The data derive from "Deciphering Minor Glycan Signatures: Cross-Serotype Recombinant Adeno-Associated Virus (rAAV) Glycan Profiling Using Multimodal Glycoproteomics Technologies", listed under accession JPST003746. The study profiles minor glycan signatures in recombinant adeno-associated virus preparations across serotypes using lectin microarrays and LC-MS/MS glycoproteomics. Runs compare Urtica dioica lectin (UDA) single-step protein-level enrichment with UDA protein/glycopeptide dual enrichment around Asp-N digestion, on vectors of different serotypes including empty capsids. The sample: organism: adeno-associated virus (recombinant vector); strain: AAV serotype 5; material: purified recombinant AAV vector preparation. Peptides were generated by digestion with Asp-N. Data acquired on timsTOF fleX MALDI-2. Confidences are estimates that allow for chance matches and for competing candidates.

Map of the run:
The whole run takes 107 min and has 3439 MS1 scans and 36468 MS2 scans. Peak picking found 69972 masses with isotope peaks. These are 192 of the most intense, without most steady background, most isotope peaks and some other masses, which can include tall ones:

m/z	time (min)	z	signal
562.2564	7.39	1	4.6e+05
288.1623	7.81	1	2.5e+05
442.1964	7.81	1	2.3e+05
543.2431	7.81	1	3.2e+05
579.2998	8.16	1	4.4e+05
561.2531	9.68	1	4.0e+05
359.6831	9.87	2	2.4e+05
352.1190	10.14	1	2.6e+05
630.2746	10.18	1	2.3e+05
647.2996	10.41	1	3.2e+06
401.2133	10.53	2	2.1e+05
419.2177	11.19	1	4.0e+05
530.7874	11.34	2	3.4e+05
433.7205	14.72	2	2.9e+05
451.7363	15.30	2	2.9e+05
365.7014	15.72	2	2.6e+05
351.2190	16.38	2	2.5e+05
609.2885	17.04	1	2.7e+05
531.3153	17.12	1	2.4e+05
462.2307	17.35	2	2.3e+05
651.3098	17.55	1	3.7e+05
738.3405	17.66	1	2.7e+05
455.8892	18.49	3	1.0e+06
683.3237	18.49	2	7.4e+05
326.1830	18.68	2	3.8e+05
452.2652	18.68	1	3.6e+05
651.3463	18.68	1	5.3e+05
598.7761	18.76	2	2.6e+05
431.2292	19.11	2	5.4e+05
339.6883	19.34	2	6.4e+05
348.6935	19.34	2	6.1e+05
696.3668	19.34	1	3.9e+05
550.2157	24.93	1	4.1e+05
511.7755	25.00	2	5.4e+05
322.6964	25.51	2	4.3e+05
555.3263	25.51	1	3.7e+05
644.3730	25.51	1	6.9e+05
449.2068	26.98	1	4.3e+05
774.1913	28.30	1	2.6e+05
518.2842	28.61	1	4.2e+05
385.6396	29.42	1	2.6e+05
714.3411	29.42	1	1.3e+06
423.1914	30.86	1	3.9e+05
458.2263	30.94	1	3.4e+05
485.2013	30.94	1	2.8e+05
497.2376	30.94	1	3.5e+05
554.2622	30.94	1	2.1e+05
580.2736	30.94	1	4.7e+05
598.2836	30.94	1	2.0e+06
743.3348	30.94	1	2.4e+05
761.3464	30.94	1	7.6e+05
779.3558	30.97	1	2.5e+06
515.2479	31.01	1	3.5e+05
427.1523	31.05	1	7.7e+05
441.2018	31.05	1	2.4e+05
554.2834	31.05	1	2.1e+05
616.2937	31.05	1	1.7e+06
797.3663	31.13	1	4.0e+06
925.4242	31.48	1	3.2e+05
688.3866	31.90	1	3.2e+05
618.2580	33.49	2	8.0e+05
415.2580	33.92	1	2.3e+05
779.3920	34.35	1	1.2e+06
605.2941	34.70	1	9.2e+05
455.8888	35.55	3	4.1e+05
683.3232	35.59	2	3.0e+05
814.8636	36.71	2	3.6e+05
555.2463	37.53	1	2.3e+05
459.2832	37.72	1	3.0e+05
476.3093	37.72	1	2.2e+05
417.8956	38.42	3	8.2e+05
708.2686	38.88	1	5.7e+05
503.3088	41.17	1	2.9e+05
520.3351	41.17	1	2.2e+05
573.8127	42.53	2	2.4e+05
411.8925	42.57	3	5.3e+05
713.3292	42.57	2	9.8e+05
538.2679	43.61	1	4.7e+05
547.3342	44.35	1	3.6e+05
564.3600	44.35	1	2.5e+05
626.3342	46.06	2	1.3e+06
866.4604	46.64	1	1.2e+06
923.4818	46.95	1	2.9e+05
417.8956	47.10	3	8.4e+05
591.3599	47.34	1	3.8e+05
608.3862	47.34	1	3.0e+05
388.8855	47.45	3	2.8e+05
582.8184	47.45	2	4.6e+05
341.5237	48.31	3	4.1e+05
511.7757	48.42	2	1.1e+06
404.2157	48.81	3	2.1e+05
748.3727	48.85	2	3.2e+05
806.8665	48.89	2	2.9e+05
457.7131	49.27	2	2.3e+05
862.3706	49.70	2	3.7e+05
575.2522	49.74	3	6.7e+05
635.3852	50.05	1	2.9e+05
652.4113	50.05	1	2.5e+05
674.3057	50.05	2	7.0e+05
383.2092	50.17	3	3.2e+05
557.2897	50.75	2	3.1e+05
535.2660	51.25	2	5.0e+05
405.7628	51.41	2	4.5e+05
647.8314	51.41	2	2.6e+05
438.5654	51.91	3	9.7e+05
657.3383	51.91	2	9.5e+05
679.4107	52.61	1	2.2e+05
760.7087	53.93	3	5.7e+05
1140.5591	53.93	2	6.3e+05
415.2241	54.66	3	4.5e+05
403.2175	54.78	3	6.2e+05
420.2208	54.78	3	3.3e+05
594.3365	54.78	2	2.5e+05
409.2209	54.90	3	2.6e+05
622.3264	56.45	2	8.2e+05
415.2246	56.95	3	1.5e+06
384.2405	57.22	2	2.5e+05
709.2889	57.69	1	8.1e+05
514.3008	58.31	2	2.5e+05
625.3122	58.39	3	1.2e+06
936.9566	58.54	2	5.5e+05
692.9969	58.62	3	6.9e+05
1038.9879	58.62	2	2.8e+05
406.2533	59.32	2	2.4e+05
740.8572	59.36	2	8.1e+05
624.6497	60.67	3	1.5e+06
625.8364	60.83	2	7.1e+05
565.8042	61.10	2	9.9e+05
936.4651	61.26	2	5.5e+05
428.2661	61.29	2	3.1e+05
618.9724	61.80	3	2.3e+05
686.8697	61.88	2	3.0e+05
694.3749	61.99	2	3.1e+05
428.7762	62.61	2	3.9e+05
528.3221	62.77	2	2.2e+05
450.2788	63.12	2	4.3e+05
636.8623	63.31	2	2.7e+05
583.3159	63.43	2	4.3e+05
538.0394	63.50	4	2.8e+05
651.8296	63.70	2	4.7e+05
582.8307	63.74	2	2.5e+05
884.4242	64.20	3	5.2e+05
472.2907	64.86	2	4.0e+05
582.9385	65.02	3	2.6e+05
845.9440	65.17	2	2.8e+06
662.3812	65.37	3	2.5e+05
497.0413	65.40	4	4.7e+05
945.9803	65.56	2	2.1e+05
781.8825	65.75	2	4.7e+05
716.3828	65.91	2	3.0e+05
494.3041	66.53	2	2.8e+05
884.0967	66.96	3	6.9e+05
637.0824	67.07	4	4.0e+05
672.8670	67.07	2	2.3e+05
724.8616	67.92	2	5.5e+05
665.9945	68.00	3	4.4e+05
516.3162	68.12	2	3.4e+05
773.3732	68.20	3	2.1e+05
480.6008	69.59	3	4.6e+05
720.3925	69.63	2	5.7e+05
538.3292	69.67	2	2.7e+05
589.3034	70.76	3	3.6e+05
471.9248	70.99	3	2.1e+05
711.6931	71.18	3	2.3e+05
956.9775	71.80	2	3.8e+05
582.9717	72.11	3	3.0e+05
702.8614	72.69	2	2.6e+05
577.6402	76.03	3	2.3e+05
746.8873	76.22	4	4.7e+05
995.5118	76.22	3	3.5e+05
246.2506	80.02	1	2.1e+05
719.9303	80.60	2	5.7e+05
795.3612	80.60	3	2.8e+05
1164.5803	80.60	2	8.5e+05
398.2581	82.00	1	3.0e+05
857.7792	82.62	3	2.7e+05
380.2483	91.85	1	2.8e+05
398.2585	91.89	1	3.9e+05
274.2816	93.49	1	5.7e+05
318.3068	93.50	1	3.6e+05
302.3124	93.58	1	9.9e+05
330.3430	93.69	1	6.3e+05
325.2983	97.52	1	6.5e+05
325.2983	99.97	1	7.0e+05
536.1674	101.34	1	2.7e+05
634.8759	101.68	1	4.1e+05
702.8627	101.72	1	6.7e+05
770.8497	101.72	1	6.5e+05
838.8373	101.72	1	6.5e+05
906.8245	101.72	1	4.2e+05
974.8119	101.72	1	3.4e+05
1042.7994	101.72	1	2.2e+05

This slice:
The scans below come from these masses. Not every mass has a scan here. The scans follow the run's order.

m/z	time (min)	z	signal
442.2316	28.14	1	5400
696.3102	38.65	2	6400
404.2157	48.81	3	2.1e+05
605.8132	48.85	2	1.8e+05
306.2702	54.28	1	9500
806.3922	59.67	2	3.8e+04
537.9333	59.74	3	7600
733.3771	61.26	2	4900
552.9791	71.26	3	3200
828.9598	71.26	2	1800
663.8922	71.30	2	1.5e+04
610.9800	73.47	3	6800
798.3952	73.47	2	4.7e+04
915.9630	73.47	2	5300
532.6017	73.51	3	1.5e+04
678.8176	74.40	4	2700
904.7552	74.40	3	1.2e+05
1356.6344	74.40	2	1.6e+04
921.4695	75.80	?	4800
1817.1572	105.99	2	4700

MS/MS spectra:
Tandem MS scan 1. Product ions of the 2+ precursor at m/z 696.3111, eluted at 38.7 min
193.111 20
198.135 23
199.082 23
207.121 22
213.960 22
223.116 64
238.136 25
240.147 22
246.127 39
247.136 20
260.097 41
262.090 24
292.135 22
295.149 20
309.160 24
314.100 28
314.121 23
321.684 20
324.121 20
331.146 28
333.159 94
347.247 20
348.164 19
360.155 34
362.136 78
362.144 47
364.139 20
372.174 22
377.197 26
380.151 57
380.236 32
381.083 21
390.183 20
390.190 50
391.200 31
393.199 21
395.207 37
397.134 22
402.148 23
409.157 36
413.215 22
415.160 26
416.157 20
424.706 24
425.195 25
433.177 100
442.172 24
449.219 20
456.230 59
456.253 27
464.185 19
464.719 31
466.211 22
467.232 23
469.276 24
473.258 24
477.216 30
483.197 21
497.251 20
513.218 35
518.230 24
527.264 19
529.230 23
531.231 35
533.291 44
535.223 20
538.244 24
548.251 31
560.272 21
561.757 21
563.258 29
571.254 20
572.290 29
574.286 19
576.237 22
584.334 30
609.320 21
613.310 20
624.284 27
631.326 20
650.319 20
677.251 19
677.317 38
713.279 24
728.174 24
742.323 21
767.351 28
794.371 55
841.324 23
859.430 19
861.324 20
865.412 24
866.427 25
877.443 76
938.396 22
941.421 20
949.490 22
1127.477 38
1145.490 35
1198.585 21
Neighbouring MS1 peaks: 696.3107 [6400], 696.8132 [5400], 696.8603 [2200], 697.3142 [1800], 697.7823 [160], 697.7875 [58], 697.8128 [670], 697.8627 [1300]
Peak annotations: b3-H2O = 362.136; b3 = 380.151; b4-H2O = 433.177; y5 = 533.291; y7 = 794.371; b7-H2O = 841.324; y8-CH4SO = 877.443; b10-H2O = 1127.477; b10 = 1145.490
Top candidate: ESYAFNM(ox)KSAVE - fairly confident

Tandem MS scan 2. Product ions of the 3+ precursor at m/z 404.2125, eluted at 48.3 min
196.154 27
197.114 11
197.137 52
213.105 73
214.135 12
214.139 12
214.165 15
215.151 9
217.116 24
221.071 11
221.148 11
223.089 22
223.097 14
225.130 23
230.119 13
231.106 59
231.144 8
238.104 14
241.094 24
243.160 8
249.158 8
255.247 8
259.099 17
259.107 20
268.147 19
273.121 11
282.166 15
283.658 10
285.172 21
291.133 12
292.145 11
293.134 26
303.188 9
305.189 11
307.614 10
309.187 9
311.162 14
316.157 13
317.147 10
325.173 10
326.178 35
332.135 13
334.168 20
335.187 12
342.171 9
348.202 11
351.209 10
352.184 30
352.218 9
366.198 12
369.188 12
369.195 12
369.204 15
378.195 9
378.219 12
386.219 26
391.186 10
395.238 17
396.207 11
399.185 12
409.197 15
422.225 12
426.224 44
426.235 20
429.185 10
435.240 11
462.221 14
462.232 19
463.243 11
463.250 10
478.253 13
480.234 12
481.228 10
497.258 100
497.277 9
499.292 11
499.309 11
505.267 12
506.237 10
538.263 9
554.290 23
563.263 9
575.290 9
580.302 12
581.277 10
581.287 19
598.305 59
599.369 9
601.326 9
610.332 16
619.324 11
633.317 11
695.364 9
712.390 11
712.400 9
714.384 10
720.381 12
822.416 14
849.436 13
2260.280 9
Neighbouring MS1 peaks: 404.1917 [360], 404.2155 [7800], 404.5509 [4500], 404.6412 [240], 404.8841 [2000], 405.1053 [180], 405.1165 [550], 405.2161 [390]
Peak annotations: y3 = 369.195; y4-NH3 = 409.197; y4 = 426.224; y5-NH3 = 480.234; y5 = 497.258; y6-H2O = 580.302; y6-NH3 = 581.277; y6 = 598.305; y8-NH3 = 822.416
Top candidate: EELQITAGRHG - fairly confident

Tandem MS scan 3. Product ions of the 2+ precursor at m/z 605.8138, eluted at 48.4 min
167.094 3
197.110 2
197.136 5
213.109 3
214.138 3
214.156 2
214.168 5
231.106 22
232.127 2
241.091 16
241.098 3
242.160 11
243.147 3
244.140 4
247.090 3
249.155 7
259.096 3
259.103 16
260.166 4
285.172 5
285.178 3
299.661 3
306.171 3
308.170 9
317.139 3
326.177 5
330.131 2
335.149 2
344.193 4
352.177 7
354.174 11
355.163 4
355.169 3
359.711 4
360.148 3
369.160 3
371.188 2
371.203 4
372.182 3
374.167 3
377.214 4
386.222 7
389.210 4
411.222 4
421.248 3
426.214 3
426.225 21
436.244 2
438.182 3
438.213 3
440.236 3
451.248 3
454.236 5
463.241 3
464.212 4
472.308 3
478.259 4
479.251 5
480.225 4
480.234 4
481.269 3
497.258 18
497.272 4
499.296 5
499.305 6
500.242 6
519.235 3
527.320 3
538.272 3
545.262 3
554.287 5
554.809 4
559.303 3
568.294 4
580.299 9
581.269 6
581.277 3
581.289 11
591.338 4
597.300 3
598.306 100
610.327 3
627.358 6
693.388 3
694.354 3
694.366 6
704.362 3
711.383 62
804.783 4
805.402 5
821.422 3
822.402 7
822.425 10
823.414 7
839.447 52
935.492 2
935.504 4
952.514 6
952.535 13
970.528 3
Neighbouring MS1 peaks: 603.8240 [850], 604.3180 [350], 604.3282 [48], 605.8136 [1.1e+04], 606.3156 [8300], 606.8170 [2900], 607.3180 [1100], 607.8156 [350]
Same neutral mass as scan 2, at another charge and at about the same time. The peaks in common include that scan's y4, y5 and y6.
Peak annotations: b2 = 259.096; y6++ = 299.661; y3-NH3 = 352.177; b3 = 372.182; y8-H2O++ = 411.222; y4 = 426.225; y5-NH3 = 480.234; y5 = 497.258; b4 = 500.242; b10++ = 568.294; y6-H2O = 580.299; y6-NH3 = 581.277; p-NH3++ = 597.300; y6 = 598.306; y7-H2O = 693.388; y7-NH3 = 694.366; y7 = 711.383; y8-H2O = 821.422; y8-NH3 = 822.425; y8 = 839.447; y9-NH3 = 935.504; y9 = 952.535
Top candidate: EELQITAGRHG - confident

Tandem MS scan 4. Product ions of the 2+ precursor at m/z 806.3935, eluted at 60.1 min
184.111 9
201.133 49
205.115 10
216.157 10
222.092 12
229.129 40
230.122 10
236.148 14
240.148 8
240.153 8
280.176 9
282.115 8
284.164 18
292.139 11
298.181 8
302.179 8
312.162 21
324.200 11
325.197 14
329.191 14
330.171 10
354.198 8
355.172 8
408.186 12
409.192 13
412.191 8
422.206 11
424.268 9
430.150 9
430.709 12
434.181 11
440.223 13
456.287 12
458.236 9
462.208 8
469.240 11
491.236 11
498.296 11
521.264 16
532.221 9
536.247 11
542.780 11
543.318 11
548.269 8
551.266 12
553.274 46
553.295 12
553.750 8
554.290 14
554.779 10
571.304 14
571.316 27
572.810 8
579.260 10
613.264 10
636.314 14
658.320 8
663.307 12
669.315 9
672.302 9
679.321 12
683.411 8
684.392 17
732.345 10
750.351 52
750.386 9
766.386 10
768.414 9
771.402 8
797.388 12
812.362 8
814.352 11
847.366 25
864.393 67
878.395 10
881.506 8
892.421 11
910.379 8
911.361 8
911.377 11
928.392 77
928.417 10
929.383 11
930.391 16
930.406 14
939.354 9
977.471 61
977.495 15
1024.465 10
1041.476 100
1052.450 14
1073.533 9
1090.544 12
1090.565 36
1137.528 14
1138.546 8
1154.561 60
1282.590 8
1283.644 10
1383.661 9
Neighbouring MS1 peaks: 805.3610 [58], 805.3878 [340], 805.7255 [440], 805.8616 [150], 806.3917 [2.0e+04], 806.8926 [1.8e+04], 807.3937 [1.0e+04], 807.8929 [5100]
Peak annotations: y4-NH3 = 536.247; y4 = 553.274; b5-H2O = 553.295; b5 = 571.304; b6 = 684.392; y6-CH4SO = 750.351; p-H2O++ = 797.388; y6 = 814.352; y7-CH4SO = 864.393; y7-H2O = 910.379; y7-NH3 = 911.361; y7 = 928.392; y8 = 1041.476; y9-CH4SO = 1090.565; y9-NH3 = 1137.528; y9 = 1154.561; y11 = 1383.661
Top candidate: DLTQLLNNM(ox)RSQY - confident

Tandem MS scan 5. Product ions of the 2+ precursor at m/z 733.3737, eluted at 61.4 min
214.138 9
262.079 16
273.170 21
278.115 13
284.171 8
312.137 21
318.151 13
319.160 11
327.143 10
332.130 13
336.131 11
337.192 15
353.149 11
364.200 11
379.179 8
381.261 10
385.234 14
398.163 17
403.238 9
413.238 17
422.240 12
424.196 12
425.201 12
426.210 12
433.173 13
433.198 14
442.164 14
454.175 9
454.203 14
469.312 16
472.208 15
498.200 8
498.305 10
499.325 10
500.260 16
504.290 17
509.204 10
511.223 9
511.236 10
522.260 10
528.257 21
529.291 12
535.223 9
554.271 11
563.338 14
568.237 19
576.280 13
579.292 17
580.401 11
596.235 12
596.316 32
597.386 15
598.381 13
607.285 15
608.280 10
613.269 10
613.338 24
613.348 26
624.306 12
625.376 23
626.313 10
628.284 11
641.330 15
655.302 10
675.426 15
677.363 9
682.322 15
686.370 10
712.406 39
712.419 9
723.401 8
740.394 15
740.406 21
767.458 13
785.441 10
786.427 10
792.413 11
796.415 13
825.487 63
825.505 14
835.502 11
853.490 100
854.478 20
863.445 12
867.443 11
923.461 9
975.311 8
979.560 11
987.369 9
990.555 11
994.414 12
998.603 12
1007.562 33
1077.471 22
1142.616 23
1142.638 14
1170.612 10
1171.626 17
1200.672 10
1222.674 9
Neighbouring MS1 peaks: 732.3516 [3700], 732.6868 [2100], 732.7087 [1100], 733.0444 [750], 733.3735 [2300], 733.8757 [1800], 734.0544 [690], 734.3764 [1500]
Peak annotations: y2-H2O = 278.115; y3-NH3 = 442.164; b4-NH3 = 454.203; y4-H2O = 498.200; a5 = 500.260; b10++ = 504.290; b5-NH3 = 511.223; b5 = 528.257; y5-NH3 = 596.235; y5 = 613.269; b6-NH3 = 624.306; b6 = 641.330; b7 = 740.406; b8 = 853.490; b10-NH3 = 990.555; b10 = 1007.562; a11 = 1142.638; b11 = 1170.612; y11 = 1222.674
Top candidate: DQARGLVLPGYNY - confident

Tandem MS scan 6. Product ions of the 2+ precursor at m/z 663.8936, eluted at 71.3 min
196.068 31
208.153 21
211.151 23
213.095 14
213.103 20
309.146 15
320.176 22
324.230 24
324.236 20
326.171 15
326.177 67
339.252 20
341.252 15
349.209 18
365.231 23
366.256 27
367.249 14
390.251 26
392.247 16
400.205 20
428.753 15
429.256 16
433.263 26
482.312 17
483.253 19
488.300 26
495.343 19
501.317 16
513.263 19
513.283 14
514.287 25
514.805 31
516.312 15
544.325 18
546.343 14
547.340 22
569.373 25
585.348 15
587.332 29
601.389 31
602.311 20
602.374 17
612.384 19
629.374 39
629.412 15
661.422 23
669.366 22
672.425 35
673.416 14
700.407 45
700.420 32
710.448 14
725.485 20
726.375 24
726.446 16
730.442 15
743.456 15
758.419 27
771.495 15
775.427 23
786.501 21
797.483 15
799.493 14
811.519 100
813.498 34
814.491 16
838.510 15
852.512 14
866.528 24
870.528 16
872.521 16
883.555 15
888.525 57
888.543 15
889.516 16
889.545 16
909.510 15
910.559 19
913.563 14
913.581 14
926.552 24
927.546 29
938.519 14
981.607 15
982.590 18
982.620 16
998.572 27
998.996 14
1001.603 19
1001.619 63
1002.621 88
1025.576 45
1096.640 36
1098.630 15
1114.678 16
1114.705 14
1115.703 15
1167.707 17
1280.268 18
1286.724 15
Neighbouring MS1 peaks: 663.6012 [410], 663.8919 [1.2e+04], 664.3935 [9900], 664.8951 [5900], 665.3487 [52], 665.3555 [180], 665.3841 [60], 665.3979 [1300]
Peak annotations: b3 = 326.171; y9++ = 501.317; b9++ = 513.283; y6 = 569.373; b5 = 602.311; b6 = 758.419; y8 = 888.525; y9 = 1001.619; b9 = 1025.576; y10 = 1114.705; y10 isotope = 1115.703
Top candidate: DPILYRPVAVAL - fairly confident

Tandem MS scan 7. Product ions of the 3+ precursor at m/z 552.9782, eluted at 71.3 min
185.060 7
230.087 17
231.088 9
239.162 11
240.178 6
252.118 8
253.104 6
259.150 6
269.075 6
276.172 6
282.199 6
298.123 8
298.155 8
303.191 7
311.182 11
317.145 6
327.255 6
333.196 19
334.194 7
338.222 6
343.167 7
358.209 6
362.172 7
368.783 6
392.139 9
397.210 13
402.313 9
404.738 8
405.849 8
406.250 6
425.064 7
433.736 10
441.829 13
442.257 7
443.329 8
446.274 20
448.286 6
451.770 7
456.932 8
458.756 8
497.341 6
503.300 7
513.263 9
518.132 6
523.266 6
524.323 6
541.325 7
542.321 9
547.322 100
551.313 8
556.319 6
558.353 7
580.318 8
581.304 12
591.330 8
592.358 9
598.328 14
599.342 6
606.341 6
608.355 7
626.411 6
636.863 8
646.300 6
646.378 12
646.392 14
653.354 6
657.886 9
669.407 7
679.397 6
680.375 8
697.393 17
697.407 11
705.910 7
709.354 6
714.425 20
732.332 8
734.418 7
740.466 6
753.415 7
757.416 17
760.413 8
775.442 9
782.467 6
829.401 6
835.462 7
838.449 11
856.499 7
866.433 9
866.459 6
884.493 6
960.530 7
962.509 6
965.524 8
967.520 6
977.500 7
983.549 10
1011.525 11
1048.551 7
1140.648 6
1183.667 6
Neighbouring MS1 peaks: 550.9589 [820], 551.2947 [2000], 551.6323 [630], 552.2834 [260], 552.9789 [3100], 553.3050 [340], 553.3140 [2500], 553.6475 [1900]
Peak annotations: b3 = 343.167; b7-NH3++ = 433.736; internal RVW = 442.257; y4 = 446.274; internal VRVW = 541.325; y5 = 547.322; b5-H2O = 580.318; b5-NH3 = 581.304; b5 = 598.328; y10-H2O++ = 599.342; b10++ = 606.341; y10++ = 608.355; y6 = 646.392; y11++ = 657.886; a6 = 669.407; b6-H2O = 679.397; b6-NH3 = 680.375; b6 = 697.393; y12-NH3++ = 705.910; y12++ = 714.425; y7-NH3 = 757.416; b7-NH3 = 866.459; y8 = 960.530; a8 = 983.549; b8 = 1011.525
Top candidate: DNLVRVWQVTIGTR - confident

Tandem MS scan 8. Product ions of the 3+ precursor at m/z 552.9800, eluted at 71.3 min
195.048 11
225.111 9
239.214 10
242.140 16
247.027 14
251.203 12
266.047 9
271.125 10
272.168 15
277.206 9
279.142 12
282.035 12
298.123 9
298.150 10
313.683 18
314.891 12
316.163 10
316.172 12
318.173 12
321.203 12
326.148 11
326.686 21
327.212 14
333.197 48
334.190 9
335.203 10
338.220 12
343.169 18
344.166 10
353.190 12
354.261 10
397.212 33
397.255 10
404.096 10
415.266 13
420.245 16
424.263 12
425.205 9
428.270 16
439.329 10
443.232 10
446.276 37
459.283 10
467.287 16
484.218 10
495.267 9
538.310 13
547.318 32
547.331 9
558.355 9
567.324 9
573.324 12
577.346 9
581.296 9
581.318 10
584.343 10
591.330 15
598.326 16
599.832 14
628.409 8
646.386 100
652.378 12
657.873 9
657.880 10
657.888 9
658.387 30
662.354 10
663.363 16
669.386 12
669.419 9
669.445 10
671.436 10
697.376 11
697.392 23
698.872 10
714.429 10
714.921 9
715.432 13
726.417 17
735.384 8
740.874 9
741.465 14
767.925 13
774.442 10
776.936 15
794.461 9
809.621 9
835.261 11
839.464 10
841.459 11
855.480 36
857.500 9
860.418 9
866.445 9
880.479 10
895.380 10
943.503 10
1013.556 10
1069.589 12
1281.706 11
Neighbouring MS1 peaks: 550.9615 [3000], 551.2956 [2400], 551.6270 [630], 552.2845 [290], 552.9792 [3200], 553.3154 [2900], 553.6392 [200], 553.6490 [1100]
Same precursor as scan 7 and at about the same time. Recurring here: scan 7's b5, b6, y4, y5, y6, y11++ and y12++.
Peak annotations: y3-NH3 = 316.163; b4-NH3 = 425.205; y4-H2O = 428.270; y4 = 446.276; y5 = 547.318; b5-NH3 = 581.296; b5 = 598.326; y10-NH3++ = 599.832; y6 = 646.386; y11++ = 657.888; b6 = 697.392; y12++ = 714.429; y7 = 774.442; b7-NH3 = 866.445; y8-NH3 = 943.503
Top candidate: DNLVRVWQVTIGTR - confident

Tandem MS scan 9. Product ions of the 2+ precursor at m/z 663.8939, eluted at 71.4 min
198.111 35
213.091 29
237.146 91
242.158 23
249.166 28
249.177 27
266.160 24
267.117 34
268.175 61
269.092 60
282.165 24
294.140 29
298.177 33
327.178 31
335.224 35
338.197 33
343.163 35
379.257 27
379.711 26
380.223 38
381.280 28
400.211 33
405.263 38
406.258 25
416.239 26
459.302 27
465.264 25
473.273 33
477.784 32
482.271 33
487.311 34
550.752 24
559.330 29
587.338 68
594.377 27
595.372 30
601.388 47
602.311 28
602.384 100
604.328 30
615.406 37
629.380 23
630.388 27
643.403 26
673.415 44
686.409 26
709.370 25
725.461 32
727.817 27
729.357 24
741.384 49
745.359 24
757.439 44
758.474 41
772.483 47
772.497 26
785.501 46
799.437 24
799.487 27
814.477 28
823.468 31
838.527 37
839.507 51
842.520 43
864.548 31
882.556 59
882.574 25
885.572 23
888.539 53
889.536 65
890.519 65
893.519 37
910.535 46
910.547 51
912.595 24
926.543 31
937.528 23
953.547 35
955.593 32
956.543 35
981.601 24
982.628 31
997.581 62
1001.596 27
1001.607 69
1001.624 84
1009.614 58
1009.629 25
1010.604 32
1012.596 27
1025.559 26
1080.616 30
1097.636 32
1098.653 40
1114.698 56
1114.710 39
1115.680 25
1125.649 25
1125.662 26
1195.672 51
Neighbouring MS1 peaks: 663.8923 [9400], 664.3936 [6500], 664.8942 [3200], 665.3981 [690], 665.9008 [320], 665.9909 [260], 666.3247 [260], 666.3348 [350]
Same precursor as scan 6 and at about the same time. Shared peaks include that scan's b5, b9, y8, y9 and y10.
Peak annotations: b2 = 213.091; a3 = 298.177; b6++ = 379.711; b5 = 602.311; y7 = 725.461; b6-NH3 = 741.384; y8 = 888.539; b8-NH3 = 937.528; a9 = 997.581; y9 = 1001.607; b9 = 1025.559; y10 = 1114.698; b11 = 1195.672
Top candidate: DPILYRPVAVAL - fairly confident

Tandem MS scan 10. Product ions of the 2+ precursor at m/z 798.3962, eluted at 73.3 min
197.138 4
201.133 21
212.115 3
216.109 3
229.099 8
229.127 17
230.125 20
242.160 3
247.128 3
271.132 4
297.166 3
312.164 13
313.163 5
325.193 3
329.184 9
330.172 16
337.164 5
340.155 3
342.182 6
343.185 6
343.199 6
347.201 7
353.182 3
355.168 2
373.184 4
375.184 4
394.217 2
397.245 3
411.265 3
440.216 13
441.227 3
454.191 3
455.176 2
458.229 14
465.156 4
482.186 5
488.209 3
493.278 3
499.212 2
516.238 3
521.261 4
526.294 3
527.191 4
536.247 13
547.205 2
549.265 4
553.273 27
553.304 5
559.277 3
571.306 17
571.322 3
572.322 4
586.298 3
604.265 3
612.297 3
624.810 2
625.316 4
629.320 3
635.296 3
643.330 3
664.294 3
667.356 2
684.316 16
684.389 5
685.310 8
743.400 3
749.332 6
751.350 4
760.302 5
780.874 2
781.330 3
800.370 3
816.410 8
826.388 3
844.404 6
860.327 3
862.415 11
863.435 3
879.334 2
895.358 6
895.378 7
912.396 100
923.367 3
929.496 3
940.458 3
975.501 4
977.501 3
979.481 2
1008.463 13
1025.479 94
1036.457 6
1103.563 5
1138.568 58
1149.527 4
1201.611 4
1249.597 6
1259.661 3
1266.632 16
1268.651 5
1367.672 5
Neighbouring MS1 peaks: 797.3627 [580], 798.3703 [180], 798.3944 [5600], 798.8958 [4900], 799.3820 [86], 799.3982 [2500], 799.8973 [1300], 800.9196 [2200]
Compared with scan 4, the neutral mass is about 15.99 Da lighter. The peaks in common include scan 4's b5, b6 and y4. Shifted by that mass: scan 4's y7 to 912.396, y8 to 1025.479, y9 to 1138.568, y11 to 1367.672.
Peak annotations: b3 = 330.172; internal LTQ = 343.199; internal MRS = 375.184; b4-H2O = 440.216; b4 = 458.229; internal NNMR = 516.238; y4-NH3 = 536.247; y4 = 553.273; b5-H2O = 553.304; b5 = 571.306; y10-H2O++ = 624.810; y10-NH3++ = 625.316; b6-NH3 = 667.356; y5 = 684.316; b6 = 684.389; y6-NH3 = 781.330; y7-NH3 = 895.378; y7 = 912.396; y8-NH3 = 1008.463; y8 = 1025.479; y9 = 1138.568; y10-NH3 = 1249.597; y10 = 1266.632; b11-H2O = 1268.651; y11 = 1367.672
Top candidate: DLTQLLNNMRSQY - confident

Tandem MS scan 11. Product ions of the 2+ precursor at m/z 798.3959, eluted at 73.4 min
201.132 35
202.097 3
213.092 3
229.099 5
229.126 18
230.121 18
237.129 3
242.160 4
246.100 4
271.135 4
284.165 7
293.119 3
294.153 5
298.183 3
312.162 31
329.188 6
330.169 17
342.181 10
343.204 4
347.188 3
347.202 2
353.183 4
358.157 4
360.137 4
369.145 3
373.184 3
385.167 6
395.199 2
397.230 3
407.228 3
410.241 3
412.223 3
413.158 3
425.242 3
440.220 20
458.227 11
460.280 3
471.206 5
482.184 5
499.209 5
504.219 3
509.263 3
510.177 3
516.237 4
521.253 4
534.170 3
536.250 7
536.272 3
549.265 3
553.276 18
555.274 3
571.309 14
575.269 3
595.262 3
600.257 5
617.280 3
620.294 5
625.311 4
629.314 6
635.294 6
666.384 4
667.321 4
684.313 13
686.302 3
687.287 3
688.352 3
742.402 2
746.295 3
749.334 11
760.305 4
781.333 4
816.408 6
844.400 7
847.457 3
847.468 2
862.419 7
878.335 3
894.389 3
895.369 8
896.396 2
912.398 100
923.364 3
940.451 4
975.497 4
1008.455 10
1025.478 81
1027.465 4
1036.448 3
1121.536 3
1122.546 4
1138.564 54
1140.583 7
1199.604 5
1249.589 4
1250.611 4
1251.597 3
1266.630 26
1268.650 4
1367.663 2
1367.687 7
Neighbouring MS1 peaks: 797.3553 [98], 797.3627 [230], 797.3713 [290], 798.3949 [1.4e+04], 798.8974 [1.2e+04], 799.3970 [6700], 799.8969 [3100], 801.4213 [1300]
The same precursor as scan 10 and at about the same time. The peaks in common include that scan's b5, y4, y5, y7, y8, y9, y10 and y11.
Peak annotations: y2-NH3 = 293.119; b3 = 330.169; b4-H2O = 440.220; b4 = 458.227; internal NNMR = 516.237; y4-NH3 = 536.250; y4 = 553.276; b5 = 571.309; y10-NH3++ = 625.311; b6-H2O = 666.384; y5 = 684.313; y6-NH3 = 781.333; y7-H2O = 894.389; y7-NH3 = 895.369; y7 = 912.398; y8-NH3 = 1008.455; y8 = 1025.478; y9-NH3 = 1121.536; y9 = 1138.564; b10 = 1199.604; y10-NH3 = 1249.589; y10 = 1266.630; b11-H2O = 1268.650; y11 = 1367.663
Top candidate: DLTQLLNNMRSQY - confident

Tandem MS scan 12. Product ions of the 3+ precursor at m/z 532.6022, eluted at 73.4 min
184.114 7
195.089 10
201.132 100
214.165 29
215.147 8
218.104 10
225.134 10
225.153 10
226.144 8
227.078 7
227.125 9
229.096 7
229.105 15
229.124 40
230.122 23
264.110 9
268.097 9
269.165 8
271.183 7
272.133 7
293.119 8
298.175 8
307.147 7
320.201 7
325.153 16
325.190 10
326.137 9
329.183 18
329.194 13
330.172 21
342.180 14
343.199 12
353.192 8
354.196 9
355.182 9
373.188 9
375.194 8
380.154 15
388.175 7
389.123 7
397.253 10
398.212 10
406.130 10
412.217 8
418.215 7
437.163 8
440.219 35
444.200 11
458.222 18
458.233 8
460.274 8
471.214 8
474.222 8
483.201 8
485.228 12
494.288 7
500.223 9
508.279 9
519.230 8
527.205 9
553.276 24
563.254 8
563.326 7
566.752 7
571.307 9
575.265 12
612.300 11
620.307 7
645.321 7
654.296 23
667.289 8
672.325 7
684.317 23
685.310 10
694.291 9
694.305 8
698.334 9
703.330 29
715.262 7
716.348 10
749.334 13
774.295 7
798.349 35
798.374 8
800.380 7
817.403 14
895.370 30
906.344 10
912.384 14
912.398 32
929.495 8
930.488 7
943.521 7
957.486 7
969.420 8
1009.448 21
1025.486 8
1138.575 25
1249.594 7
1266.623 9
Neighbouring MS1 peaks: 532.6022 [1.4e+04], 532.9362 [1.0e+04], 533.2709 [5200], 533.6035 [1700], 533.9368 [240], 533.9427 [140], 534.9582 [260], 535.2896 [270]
Same neutral mass as scan 10, at another charge and at about the same time. Recurring here: that scan's b4, b5, y4, y5, y7, y8, y9 and y10.
Peak annotations: internal LTQ-H2O = 325.190; b3 = 330.172; internal LNN = 342.180; internal LTQ = 343.199; b4-H2O = 440.219; b4 = 458.222; y4 = 553.276; b5 = 571.307; y5-NH3 = 667.289; y5 = 684.317; y6 = 798.349; y7-NH3 = 895.370; y7 = 912.398; y8 = 1025.486; y9 = 1138.575; y10-NH3 = 1249.594; y10 = 1266.623
Top candidate: DLTQLLNNMRSQY - confident

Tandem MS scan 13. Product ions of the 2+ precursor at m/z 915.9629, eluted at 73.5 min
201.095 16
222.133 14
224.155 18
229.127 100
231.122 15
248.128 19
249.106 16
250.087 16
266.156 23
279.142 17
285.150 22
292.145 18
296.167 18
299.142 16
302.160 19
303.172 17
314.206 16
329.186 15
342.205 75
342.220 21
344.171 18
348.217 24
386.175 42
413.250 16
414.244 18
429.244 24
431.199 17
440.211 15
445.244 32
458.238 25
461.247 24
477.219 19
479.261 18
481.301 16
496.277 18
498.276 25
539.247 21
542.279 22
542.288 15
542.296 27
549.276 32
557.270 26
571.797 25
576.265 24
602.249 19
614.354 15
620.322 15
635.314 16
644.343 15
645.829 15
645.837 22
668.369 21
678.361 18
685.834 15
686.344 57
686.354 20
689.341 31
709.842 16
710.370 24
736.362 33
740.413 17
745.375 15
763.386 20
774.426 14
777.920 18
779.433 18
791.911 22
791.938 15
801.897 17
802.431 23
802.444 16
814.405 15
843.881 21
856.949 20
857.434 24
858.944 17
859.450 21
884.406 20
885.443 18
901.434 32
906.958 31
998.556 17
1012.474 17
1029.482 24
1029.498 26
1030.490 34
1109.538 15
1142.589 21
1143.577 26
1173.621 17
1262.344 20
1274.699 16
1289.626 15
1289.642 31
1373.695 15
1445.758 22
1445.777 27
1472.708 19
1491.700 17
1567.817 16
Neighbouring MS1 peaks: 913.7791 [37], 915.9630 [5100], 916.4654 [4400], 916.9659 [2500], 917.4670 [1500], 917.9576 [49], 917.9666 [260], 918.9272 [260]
Peak annotations: y2 = 249.106; a3 = 314.206; b3 = 342.205; internal QKTA = 429.244; b5 = 542.279; y10++ = 571.797; y6 = 686.344; b6 = 689.341; y12++ = 709.842; y13-H2O++ = 736.362; y13++ = 745.375; b14++ = 791.911; y14++ = 801.897; b7 = 802.431; y7 = 814.405; y8-NH3 = 884.406; y8 = 901.434; p-H2O++ = 906.958; y9-NH3 = 1012.474; y9 = 1029.498; y10 = 1142.589; y11 = 1289.642; b13 = 1445.758; y13-NH3 = 1472.708
Top candidate: DLIAEFLQSQKTAHET - confident

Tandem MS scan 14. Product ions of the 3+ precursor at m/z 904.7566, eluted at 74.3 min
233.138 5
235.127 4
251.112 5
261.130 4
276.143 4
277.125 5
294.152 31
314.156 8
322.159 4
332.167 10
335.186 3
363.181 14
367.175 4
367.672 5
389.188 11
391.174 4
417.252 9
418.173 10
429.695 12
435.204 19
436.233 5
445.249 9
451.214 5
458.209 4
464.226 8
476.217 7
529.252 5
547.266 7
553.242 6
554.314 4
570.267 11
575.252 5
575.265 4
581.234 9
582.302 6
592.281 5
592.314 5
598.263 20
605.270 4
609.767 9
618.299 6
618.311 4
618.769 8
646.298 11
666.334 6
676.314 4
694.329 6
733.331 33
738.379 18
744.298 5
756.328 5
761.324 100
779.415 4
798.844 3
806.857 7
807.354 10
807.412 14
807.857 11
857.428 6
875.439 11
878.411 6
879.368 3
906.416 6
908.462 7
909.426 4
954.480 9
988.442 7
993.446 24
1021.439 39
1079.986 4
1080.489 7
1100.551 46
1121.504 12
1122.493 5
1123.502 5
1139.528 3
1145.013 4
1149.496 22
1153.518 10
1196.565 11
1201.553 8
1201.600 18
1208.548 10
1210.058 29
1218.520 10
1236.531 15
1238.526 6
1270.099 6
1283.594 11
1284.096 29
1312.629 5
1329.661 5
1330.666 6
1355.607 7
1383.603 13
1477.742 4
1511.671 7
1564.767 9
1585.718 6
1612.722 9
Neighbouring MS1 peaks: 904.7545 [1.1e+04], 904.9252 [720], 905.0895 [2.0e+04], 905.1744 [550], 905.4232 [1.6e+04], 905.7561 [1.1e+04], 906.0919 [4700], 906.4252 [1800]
Peak annotations: b3-NH3 = 418.173; b6++ = 429.695; b3 = 435.204; internal TPQH = 464.226; internal PYQS = 476.217; internal PQHPS = 547.266; a4 = 570.267; b8++ = 575.252; b4-NH3 = 581.234; internal PSFLF = 592.314; b4 = 598.263; b9-H2O++ = 609.767; b9++ = 618.769; internal YRYY = 646.298; internal PQHPSF = 694.329; a5 = 733.331; y6 = 738.379; b5-NH3 = 744.298; b11++ = 756.328; b5 = 761.324; b12++ = 806.857; b12++ isotope = 807.354; b12++ 2nd isotope = 807.857; y7-H2O = 857.428; y7 = 875.439; a7 = 993.446; b7 = 1021.439; b17++ = 1079.986; b17++ isotope = 1080.489; y9 = 1100.551; a8 = 1121.504; y18++ = 1139.528; b18-NH3++ = 1145.013; b8 = 1149.496; b18++ = 1153.518; b19-NH3++ = 1201.553; y10 = 1201.600; b19++ = 1210.058; b9-H2O = 1218.520; b9 = 1236.531; b20++ = 1283.594; b20++ isotope = 1284.096; y11-NH3 = 1312.629; y11 = 1329.661; y11 isotope = 1330.666; a10 = 1355.607; b10 = 1383.603; b11 = 1511.671; b12 = 1612.722
Top candidate: DYRYYPYQSFQTPQHPSFLFQ - confident

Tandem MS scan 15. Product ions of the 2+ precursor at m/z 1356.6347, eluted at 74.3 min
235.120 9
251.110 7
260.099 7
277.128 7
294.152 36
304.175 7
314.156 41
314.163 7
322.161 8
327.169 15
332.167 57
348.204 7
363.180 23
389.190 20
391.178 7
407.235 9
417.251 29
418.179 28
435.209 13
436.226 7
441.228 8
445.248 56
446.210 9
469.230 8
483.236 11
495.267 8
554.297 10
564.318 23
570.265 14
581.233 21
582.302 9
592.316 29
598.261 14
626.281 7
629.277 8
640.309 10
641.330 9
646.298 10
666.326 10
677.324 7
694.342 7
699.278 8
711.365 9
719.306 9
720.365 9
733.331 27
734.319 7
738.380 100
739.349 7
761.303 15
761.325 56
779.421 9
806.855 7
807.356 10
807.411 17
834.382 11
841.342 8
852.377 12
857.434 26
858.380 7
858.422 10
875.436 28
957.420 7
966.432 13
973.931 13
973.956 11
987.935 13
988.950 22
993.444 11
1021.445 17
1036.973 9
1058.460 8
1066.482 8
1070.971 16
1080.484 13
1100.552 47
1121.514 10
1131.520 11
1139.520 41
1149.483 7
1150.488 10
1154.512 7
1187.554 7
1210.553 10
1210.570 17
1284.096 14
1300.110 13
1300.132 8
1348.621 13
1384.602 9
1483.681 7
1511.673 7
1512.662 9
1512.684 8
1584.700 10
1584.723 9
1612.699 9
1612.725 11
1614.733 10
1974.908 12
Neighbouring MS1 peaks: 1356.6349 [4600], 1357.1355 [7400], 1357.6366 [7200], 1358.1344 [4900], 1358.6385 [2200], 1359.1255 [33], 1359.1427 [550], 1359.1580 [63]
The same neutral mass as scan 14, in a different charge state and at about the same time. Shared peaks include scan 14's b8, b11, b12, b12++, y6, y7, y9 and y18++.
Peak annotations: internal PQH = 363.180; y3 = 407.235; b3-NH3 = 418.179; internal YRY = 483.236; y4 = 554.297; a4 = 570.265; b4-NH3 = 581.233; internal PSFLF = 592.316; b4 = 598.261; y5 = 641.330; internal YRYY = 646.298; y6-H2O = 720.365; a5 = 733.331; y6 = 738.380; b5 = 761.325; b12++ = 806.855; b12++ isotope = 807.356; b6-NH3 = 841.342; y7-H2O = 857.434; b6 = 858.380; y7-NH3 = 858.422; y7 = 875.436; b15++ = 987.935; a7 = 993.444; b7 = 1021.445; b17-H2O++ = 1070.971; y9 = 1100.552; y18++ = 1139.520; b8 = 1149.483; b8 isotope = 1150.488; b11 = 1511.673; b11 isotope = 1512.684; b12 = 1612.699; b15 = 1974.908
Top candidate: DYRYYPYQSFQTPQHPSFLFQ - confident

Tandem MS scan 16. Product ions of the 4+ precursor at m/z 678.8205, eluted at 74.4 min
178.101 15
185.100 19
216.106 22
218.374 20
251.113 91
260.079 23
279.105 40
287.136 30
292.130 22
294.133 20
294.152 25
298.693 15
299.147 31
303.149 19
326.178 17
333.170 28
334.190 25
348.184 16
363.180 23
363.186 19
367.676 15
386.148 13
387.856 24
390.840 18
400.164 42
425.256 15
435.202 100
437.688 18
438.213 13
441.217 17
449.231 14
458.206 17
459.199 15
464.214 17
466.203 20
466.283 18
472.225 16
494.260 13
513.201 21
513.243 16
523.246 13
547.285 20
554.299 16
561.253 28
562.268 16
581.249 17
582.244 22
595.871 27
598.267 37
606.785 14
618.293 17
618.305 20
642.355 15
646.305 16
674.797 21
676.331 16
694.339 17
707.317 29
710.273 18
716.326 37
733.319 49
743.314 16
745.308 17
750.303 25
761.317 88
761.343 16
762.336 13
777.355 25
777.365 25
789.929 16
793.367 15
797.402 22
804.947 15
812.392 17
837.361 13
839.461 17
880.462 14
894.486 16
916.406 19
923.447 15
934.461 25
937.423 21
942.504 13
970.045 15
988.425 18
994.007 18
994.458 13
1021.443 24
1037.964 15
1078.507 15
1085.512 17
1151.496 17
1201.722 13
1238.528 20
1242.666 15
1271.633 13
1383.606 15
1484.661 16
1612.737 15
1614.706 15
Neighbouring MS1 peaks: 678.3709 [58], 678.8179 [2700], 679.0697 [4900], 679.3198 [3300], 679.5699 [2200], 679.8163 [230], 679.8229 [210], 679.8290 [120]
The same neutral mass as scan 15, at another charge and at about the same time. Shared peaks include that scan's b4, b5, b7 and y4.
Peak annotations: b3 = 435.202; y4 = 554.299; b4 = 598.267; b5-H2O = 743.314; b5 = 761.317; b7 = 1021.443; b10 = 1383.606; b12 = 1612.737
Top candidate: DYRYYPYQSFQTPQHPSFLFQ - fairly confident

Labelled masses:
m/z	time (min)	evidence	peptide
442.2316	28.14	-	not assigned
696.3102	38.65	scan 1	ESYAFNM(ox)KSAVE
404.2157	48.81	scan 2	EELQITAGRHG
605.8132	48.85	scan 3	EELQITAGRHG
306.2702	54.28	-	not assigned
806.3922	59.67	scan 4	DLTQLLNNM(ox)RSQY
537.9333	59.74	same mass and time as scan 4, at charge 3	DLTQLLNNM(ox)RSQY
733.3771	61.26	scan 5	DQARGLVLPGYNY
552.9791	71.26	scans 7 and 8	DNLVRVWQVTIGTR
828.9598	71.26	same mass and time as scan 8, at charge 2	DNLVRVWQVTIGTR
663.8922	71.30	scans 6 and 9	DPILYRPVAVAL
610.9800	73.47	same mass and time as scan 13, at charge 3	DLIAEFLQSQKTAHET
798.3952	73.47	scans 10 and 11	DLTQLLNNMRSQY
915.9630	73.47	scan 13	DLIAEFLQSQKTAHET
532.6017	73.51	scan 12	DLTQLLNNMRSQY
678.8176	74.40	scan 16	DYRYYPYQSFQTPQHPSFLFQ
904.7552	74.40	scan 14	DYRYYPYQSFQTPQHPSFLFQ
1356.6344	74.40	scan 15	DYRYYPYQSFQTPQHPSFLFQ
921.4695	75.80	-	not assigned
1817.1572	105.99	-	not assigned